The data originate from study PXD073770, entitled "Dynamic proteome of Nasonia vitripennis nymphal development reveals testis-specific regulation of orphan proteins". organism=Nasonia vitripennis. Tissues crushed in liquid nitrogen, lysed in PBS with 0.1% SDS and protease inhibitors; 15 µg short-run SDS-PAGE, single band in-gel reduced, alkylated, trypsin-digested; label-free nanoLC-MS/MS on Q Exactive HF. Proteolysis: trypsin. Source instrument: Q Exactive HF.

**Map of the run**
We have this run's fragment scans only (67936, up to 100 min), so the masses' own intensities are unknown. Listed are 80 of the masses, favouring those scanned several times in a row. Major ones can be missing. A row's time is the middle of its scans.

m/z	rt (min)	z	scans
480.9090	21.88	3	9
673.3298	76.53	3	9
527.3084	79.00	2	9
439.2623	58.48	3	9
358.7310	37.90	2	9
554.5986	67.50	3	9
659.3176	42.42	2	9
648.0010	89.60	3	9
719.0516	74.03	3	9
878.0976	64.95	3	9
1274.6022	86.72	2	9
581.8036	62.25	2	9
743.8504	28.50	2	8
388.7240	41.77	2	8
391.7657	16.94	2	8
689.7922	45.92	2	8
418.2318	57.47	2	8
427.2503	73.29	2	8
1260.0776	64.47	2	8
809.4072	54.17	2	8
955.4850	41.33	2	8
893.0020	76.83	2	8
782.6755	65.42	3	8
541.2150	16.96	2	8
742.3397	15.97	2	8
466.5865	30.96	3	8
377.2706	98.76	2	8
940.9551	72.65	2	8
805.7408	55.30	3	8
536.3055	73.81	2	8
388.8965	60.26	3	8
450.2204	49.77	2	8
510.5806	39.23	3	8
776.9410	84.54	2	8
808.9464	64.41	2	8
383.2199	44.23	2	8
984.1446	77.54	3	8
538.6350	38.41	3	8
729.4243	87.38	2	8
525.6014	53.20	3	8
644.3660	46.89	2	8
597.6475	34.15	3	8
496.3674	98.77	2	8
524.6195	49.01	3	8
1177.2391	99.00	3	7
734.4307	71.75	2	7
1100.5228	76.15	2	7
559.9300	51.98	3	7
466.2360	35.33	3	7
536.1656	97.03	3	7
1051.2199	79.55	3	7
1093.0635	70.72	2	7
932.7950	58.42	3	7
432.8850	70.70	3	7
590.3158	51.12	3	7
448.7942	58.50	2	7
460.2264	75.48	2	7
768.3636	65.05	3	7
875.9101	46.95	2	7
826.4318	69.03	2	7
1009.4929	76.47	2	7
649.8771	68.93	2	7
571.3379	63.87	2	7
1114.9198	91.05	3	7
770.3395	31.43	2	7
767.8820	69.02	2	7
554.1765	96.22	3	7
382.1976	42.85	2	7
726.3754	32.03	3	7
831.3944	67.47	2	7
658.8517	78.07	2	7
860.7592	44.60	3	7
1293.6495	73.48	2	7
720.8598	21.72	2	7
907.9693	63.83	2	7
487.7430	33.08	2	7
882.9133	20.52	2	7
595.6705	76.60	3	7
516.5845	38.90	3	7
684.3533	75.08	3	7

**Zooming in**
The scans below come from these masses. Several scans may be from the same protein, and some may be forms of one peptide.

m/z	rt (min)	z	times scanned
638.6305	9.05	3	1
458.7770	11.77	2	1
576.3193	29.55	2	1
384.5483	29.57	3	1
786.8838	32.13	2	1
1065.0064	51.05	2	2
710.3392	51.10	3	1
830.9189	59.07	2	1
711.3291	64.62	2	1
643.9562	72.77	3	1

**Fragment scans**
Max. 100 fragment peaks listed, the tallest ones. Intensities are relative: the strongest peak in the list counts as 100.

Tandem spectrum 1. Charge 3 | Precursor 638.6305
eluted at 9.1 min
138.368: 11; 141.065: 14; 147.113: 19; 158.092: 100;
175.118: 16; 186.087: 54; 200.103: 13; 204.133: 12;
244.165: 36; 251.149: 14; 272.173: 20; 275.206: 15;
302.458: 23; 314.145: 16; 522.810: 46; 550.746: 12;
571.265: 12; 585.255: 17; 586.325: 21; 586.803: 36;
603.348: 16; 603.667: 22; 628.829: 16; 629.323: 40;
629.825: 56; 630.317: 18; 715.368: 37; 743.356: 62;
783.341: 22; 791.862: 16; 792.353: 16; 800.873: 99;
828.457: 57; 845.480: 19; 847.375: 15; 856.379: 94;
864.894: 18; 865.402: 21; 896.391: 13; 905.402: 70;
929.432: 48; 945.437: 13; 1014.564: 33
Top hit: NAQDSSC[Carbamidomethyl]HSVIESSHKK
Certainty: 99%
Assigned peaks: y1 at 147.11, a2 at 158.09, b2 at 186.09, int AQ at 200.10, y2 at 275.21, b3 at 314.15, y5 at 586.33, y6 at 715.37, y13++ at 743.36, y14-H2O++ at 791.86, y14-NH3++ at 792.35, y14++ at 800.87, y7 at 828.46, y15-NH3++ at 856.38, y15++ at 864.89, y15++ 13C at 865.40, y9 at 1014.56

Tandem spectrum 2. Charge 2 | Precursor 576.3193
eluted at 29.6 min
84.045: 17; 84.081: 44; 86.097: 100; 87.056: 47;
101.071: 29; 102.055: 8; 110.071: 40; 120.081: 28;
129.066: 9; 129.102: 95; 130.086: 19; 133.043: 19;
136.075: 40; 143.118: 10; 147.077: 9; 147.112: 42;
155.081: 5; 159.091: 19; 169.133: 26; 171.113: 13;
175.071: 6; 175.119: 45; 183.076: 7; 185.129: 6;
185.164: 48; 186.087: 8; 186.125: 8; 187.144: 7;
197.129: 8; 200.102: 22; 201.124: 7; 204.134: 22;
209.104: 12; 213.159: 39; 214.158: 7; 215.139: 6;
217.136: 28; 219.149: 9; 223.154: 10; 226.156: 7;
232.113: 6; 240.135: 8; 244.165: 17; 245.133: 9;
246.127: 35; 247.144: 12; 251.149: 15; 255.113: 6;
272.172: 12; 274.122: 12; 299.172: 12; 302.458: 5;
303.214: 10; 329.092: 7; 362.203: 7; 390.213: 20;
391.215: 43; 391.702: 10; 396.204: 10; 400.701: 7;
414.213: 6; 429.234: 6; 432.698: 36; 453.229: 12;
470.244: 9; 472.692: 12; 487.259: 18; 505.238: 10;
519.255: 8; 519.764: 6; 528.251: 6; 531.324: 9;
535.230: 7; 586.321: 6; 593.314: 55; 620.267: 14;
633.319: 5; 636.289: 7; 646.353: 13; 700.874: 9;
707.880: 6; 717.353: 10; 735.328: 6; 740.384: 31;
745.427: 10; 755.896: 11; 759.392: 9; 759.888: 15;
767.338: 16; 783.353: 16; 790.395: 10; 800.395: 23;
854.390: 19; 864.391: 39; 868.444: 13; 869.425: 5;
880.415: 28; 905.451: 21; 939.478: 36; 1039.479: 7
Top hit: IVAQFPSHPR
Certainty: 99%
Assigned peaks: imm(Q-NH3) at 84.05, imm(L/I) at 86.10, imm(Q) at 101.07, imm(H) at 110.07, imm(F) at 120.08, y1 at 175.12, a2 at 185.16, b2 at 213.16, y2 at 272.17, int VAQ at 299.17, y8++ at 470.24, y5 at 593.31, y6 at 740.38, y7 at 868.44, y8 at 939.48

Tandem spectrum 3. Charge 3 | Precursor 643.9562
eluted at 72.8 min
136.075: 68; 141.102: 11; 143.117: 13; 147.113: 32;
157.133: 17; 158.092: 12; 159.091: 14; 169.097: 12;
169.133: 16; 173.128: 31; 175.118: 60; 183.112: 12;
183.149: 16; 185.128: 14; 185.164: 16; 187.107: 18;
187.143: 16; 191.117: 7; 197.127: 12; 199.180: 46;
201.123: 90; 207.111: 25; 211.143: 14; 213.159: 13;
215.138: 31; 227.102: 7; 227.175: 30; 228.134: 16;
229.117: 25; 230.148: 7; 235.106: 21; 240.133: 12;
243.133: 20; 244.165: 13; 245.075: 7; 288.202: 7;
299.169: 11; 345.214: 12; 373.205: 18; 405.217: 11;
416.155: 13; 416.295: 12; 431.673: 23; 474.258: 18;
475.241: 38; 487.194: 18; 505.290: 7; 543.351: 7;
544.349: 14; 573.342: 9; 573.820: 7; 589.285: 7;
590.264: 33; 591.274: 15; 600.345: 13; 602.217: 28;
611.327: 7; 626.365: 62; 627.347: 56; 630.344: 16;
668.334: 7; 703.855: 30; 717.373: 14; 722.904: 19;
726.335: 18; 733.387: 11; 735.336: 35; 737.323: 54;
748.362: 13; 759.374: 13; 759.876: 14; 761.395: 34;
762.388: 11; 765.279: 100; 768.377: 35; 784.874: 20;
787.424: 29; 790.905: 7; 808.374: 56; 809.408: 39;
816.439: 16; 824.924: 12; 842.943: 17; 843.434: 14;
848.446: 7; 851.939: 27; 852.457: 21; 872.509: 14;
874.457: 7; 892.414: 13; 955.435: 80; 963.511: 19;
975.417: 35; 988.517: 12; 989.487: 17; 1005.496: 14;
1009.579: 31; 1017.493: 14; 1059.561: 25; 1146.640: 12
Top hit: DYHADYPIFAFDYHR
Certainty: 99%
Assigned peaks: imm(Y) at 136.08, y1-NH3 at 158.09, y1 at 175.12, b3 at 416.16, b7++ at 431.67, y3 at 475.24, b4 at 487.19, y4 at 590.26, b5 at 602.22, y5 at 737.32, b6 at 765.28, y6 at 808.37, y7 at 955.44, b8 at 975.42

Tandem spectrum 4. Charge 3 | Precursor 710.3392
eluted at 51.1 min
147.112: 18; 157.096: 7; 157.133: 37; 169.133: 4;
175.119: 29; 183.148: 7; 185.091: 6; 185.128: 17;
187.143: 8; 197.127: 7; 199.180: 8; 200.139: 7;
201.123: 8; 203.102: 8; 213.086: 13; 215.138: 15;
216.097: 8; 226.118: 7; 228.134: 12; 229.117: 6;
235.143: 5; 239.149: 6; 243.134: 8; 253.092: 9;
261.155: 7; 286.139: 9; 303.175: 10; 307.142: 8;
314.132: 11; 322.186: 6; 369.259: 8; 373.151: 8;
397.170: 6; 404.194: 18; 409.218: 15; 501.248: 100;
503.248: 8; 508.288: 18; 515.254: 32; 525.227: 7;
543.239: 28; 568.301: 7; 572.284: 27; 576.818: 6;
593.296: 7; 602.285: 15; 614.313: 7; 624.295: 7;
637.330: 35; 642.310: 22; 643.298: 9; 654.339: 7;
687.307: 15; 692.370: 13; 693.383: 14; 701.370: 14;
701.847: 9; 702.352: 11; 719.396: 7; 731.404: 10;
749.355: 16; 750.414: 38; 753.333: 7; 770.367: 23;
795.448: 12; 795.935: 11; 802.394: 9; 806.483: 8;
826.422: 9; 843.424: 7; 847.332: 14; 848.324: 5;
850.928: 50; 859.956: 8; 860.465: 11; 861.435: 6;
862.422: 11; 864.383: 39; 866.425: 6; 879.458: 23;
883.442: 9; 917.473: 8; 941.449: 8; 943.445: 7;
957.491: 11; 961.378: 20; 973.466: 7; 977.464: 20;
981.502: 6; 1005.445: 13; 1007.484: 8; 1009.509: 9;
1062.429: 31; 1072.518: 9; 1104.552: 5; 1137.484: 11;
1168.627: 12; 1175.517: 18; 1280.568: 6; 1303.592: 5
Top hit: ALPDTTQVQITNC[Carbamidomethyl]DAPPC[Carbamidomethyl]K
Certainty: 99%
Assigned peaks: y1 at 147.11, a2 at 157.13, b2 at 185.13, y2 at 307.14, int PDT at 314.13, y3 at 404.19, y4 at 501.25, int PDTTQ at 543.24, y5 at 572.28, int PDTTQV at 642.31, y6 at 687.31, b8 at 826.42, y7 at 847.33, y8 at 961.38, y9 at 1062.43, b11 at 1168.63, y10 at 1175.52, y11 at 1303.59

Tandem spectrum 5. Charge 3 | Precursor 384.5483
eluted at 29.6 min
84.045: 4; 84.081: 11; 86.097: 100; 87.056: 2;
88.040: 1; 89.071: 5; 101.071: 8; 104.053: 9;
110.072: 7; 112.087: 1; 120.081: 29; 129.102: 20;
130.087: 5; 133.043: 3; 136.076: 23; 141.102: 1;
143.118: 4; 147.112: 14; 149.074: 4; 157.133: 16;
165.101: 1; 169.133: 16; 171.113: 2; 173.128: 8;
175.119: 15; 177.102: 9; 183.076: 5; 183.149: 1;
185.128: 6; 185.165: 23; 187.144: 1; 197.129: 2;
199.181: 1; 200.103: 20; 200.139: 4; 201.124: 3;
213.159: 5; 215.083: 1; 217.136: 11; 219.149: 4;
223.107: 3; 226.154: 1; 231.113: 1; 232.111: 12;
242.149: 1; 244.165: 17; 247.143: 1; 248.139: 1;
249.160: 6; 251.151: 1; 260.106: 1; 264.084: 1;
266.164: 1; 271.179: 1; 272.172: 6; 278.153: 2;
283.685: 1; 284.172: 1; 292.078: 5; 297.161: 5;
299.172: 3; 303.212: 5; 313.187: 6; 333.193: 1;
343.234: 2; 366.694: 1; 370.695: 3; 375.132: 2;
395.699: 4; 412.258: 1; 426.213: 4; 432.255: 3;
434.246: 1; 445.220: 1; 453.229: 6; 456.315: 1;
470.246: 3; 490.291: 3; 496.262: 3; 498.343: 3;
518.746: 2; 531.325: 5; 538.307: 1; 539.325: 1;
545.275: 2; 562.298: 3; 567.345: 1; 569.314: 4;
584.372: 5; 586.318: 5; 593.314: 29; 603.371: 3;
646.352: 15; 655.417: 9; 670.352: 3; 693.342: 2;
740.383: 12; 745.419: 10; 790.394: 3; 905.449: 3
The same neutral mass as scan 2, at another charge and at about the same time. The peaks in common include that scan's b2, y1, y2, y5, y6 and y8++.
Top hit: IVAQFPSHPR
Certainty: 99%
Assigned peaks: imm(Q-NH3) at 84.05, imm(L/I) at 86.10, imm(Q) at 101.07, imm(H) at 110.07, imm(R-NH3) at 112.09, imm(F) at 120.08, y1 at 175.12, a2 at 185.17, b2 at 213.16, y2 at 272.17, y5++ at 297.16, int VAQ at 299.17, y6++ at 370.70, b4 at 412.26, y7-NH3++ at 426.21, y8++ at 470.25, y4 at 496.26, y5 at 593.31, y6 at 740.38

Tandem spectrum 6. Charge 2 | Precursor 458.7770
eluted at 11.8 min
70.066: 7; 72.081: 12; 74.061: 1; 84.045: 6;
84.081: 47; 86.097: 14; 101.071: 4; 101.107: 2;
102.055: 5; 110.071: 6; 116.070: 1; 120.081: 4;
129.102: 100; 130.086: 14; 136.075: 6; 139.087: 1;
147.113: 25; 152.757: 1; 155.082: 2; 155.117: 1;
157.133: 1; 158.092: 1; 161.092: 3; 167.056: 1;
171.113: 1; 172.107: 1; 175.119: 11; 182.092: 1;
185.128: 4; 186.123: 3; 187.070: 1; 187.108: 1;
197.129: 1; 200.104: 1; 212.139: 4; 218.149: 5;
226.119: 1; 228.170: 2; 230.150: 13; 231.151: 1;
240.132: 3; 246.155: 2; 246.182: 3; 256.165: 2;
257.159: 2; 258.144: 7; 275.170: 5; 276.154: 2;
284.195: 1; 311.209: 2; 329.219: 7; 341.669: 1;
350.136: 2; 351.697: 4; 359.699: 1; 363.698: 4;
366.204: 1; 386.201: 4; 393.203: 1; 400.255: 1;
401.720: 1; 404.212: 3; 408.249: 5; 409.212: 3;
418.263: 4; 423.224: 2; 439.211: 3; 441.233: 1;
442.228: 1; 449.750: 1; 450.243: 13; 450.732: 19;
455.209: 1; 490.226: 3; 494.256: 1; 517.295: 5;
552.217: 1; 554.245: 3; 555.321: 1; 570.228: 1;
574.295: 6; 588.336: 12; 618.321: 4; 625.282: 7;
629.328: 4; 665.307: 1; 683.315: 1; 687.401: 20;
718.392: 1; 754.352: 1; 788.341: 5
Top hit: TKVAIEQK
Certainty: 99%
Assigned peaks: imm(V) at 72.08, a1 at 74.06, imm(E-H2O) at 84.05, imm(K-NH3) at 84.08, imm(L/I) at 86.10, imm(Q) at 101.07, imm(K) at 101.11, imm(E) at 102.06, y1-H2O at 129.10, y1-NH3 at 130.09, y1 at 147.11, b2-H2O at 212.14, b2 at 230.15, b2 13C at 231.15, y2-H2O at 257.16, y2-NH3 at 258.14, y2 at 275.17, int VAI at 284.20, b3-H2O at 311.21, b3 at 329.22, y3-H2O at 386.20, b4 at 400.26, y3 at 404.21, y7++ at 408.25, int AIEQ at 442.23, y4 at 517.30, y5 at 588.34, y6 at 687.40

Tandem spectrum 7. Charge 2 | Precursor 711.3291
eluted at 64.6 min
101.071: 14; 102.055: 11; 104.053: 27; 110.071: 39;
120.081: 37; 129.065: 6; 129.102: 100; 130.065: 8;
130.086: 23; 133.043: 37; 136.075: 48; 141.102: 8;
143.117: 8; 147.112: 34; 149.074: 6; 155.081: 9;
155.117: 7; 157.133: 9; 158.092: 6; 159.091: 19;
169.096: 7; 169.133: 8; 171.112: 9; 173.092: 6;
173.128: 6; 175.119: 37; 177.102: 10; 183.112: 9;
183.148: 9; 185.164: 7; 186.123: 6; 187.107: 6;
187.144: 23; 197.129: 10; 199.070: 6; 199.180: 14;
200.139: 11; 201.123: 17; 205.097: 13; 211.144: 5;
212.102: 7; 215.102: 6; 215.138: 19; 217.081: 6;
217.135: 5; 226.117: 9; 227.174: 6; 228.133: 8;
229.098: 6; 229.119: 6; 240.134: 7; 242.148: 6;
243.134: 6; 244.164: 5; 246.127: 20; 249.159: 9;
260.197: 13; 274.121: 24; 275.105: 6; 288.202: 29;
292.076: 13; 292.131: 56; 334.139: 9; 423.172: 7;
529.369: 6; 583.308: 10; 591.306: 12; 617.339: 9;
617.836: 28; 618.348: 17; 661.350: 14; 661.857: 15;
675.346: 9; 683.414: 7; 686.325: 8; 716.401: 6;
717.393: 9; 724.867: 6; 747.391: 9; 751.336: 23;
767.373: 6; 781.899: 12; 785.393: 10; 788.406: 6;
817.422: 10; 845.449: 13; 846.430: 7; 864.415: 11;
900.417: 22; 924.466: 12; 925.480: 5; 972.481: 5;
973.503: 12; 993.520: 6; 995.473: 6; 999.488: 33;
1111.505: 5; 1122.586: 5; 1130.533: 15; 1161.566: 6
Top hit: LYASHNVDVMC[Carbamidomethyl]L
Certainty: 90%
Assigned peaks: imm(M) at 104.05, imm(H) at 110.07, imm(C(cam)) at 133.04, imm(Y) at 136.08, a2 at 249.16, y2-H2O at 274.12, y2 at 292.13, y3 at 423.17, b6 at 686.33, b7 at 785.39, b8 at 900.42, b9 at 999.49, b10 at 1130.53

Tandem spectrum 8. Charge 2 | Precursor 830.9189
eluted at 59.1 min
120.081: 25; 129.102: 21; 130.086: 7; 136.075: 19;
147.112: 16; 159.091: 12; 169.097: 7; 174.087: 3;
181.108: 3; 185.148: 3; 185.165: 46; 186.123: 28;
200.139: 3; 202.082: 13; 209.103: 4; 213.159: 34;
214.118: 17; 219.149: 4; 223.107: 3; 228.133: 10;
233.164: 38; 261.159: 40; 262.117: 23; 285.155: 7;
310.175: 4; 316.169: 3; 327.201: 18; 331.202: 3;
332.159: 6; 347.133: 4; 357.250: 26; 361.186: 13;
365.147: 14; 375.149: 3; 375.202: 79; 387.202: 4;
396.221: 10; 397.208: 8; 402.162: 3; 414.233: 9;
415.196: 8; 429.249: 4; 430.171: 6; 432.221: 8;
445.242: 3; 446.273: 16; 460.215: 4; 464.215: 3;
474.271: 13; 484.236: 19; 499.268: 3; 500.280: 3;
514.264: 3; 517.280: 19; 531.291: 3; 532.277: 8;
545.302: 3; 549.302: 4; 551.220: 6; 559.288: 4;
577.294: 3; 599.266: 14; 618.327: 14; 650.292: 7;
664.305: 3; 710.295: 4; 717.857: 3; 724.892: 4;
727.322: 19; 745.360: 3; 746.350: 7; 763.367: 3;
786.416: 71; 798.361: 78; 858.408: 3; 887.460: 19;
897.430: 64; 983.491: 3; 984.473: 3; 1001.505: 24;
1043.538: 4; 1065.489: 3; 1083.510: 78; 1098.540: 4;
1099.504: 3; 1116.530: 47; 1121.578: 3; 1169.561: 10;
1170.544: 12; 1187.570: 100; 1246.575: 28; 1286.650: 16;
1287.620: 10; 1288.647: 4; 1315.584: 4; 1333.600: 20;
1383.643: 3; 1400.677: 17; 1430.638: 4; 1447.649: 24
Top hit: IFNVADNTPATC[Carbamidomethyl]PLK
Certainty: 99%
Assigned peaks: imm(F) at 120.08, y1-H2O at 129.10, y1-NH3 at 130.09, y1 at 147.11, int PA at 169.10, int NV-CO at 186.12, int NV at 214.12, a2 at 233.16, b2 at 261.16, int FN at 262.12, int NVA at 285.16, y3 at 357.25, int FNV at 361.19, b3 at 375.20, int ADNT at 402.16, int PATC[Carbamidomethyl] at 430.17, int FNVA at 432.22, a4 at 446.27, b4 at 474.27, y4-H2O at 499.27, y4 at 517.28, b5 at 545.30, y5 at 618.33, y7 at 786.42, y8 at 887.46, y9-H2O at 983.49, y9-NH3 at 984.47, y9 at 1001.51, y10-NH3 at 1099.50, y10 at 1116.53, y11-H2O at 1169.56, y11-NH3 at 1170.54, y11 at 1187.57, y12 at 1286.65, b13-H2O at 1383.64, y13 at 1400.68
Probably mixed in: VLNSYWVAQDSSYK, charge 2, m/z 830.41; its peaks: b2 at 213.16, y2 at 310.18, b3 at 327.20, y3 at 397.21, b4 at 414.23, y4 at 484.24, b5 at 577.29, y5 at 599.27, y6 at 727.32, y7 at 798.36, y8 at 897.43, y9 at 1083.51, y10 at 1246.58, y11 at 1333.60, y12 at 1447.65

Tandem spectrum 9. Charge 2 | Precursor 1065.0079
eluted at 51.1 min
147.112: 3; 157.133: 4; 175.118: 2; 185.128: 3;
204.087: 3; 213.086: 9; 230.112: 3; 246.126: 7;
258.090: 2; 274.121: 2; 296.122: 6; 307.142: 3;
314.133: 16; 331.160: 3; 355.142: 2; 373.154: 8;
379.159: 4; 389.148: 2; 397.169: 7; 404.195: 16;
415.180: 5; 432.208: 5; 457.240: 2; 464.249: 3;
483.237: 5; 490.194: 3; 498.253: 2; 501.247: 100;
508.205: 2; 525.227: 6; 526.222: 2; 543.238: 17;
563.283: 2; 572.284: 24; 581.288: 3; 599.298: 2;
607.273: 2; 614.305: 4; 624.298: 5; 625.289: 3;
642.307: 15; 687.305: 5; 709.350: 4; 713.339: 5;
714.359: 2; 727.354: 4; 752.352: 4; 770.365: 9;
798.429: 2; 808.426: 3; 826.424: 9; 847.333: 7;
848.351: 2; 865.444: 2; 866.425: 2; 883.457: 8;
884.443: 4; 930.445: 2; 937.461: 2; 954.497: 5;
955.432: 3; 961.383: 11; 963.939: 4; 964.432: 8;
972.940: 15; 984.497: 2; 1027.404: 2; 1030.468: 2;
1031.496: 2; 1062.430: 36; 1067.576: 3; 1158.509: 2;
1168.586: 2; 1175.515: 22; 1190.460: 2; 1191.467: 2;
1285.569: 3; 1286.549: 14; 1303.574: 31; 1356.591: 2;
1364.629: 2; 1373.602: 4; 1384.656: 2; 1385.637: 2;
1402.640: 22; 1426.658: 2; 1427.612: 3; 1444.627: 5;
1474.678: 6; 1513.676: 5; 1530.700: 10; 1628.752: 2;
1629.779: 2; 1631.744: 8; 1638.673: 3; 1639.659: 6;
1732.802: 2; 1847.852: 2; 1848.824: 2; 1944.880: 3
Same neutral mass as scan 4, in a different charge state and at about the same time. The peaks in common include scan 4's y4, y5, y6, y7, y8, y9, y10 and y11.
Top hit: ALPDTTQVQITNC[Carbamidomethyl]DAPPC[Carbamidomethyl]K
Certainty: 99%
Assigned peaks: y1 at 147.11, a2 at 157.13, b2 at 185.13, int PD at 213.09, int TQ at 230.11, int PC[Carbamidomethyl] at 258.09, int PDT-H2O at 296.12, y2 at 307.14, int PDT at 314.13, int TTQ at 331.16, int PPC[Carbamidomethyl] at 355.14, y3 at 404.20, int PDTT at 415.18, int TQVQ at 457.24, y4-H2O at 483.24, b5 at 498.25, y4 at 501.25, int PDTTQ at 543.24, y5 at 572.28, b6-H2O at 581.29, b6 at 599.30, int PDTTQV at 642.31, y6 at 687.31, b7-H2O at 709.35, b7 at 727.35, a8 at 798.43, b8 at 826.42, y7 at 847.33, b9-NH3 at 937.46, y8 at 961.38, y17-H2O++ at 963.94, y17-NH3++ at 964.43, y17++ at 972.94, y9 at 1062.43, b10 at 1067.58, y10 at 1175.52, y11-H2O at 1285.57, y11-NH3 at 1286.55, y11 at 1303.57, y12 at 1402.64, y13-NH3 at 1513.68, y13 at 1530.70, b15 at 1628.75, y14 at 1631.74, y15 at 1732.80, y17 at 1944.88

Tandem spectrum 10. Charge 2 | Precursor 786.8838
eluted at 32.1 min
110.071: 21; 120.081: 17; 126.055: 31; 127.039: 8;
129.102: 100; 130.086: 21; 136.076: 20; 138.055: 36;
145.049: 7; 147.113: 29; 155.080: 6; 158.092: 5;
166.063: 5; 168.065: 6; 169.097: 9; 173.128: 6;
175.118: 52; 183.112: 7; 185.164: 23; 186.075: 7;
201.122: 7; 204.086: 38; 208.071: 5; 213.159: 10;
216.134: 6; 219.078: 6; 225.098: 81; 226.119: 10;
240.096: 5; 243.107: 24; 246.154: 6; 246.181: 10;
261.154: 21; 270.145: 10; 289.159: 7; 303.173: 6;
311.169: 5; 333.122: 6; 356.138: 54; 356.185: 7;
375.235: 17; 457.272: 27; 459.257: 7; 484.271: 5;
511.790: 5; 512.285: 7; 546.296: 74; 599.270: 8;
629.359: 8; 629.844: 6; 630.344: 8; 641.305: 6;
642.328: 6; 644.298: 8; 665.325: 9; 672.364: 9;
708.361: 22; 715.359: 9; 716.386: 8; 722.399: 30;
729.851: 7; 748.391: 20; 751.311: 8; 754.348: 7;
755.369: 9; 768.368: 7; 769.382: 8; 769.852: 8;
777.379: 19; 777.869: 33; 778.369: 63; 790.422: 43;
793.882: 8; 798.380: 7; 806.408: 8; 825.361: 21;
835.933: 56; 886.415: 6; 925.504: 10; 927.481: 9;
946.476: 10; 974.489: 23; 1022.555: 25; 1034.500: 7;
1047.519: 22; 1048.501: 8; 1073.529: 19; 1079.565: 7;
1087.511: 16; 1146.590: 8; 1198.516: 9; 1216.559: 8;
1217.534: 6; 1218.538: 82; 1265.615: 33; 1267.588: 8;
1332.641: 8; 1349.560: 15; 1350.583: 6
Top hit: SHMSRPEPFELSR
Certainty: 99%
Assigned peaks: imm(H) at 110.07, imm(F) at 120.08, y1-NH3 at 158.09, y1 at 175.12, b2 at 225.10, b3 at 356.14, y3 at 375.24, b5 at 599.27, y6 at 748.39, precursor-H2O++ at 777.87, precursor-NH3++ at 778.37, b7 at 825.36, y8 at 974.49, b10 at 1198.52

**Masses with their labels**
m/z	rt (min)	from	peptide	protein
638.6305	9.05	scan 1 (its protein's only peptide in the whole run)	NAQDSSC[Carbamidomethyl]HSVIESSHKK	Helicase SKI2W (A0A7M7T7Q7) (rests on one peptide)
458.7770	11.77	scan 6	TKVAIEQK	MD-2-related lipid-recognition domain-containing protein (A0A7M7G358)
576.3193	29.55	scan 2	IVAQFPSHPR	Uncharacterized protein (A0A7M7IP25)
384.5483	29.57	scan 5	IVAQFPSHPR	Uncharacterized protein (A0A7M7IP25)
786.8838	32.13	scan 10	SHMSRPEPFELSR	Uncharacterized protein (A0A7M7IQM1)
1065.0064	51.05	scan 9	ALPDTTQVQITNC[Carbamidomethyl]DAPPC[Carbamidomethyl]K	MD-2-related lipid-recognition domain-containing protein (A0A7M7G358)
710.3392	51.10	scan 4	ALPDTTQVQITNC[Carbamidomethyl]DAPPC[Carbamidomethyl]K	MD-2-related lipid-recognition domain-containing protein (A0A7M7G358)
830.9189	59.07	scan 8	IFNVADNTPATC[Carbamidomethyl]PLK	MD-2-related lipid-recognition domain-containing protein (A0A7M7G358)
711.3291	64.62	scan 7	LYASHNVDVMC[Carbamidomethyl]L	Uncharacterized protein (A0A7M7IQM1)
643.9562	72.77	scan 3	DYHADYPIFAFDYHR	Uncharacterized protein (A0A7M7IQM1)

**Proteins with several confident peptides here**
- Scans 3, 7 and 10: 3 peptides of Uncharacterized protein (107980893, A0A7M7IQM1). These scans cover residues 145-159, 190-202 and 400-411 of its 411 residues.
- Scans 4, 6, 8 and 9: 3 peptides of MD-2-related lipid-recognition domain-containing protein (100120887, A0A7M7G358). These scans cover residues 31-49, 54-61 and 98-112 of its 157 residues.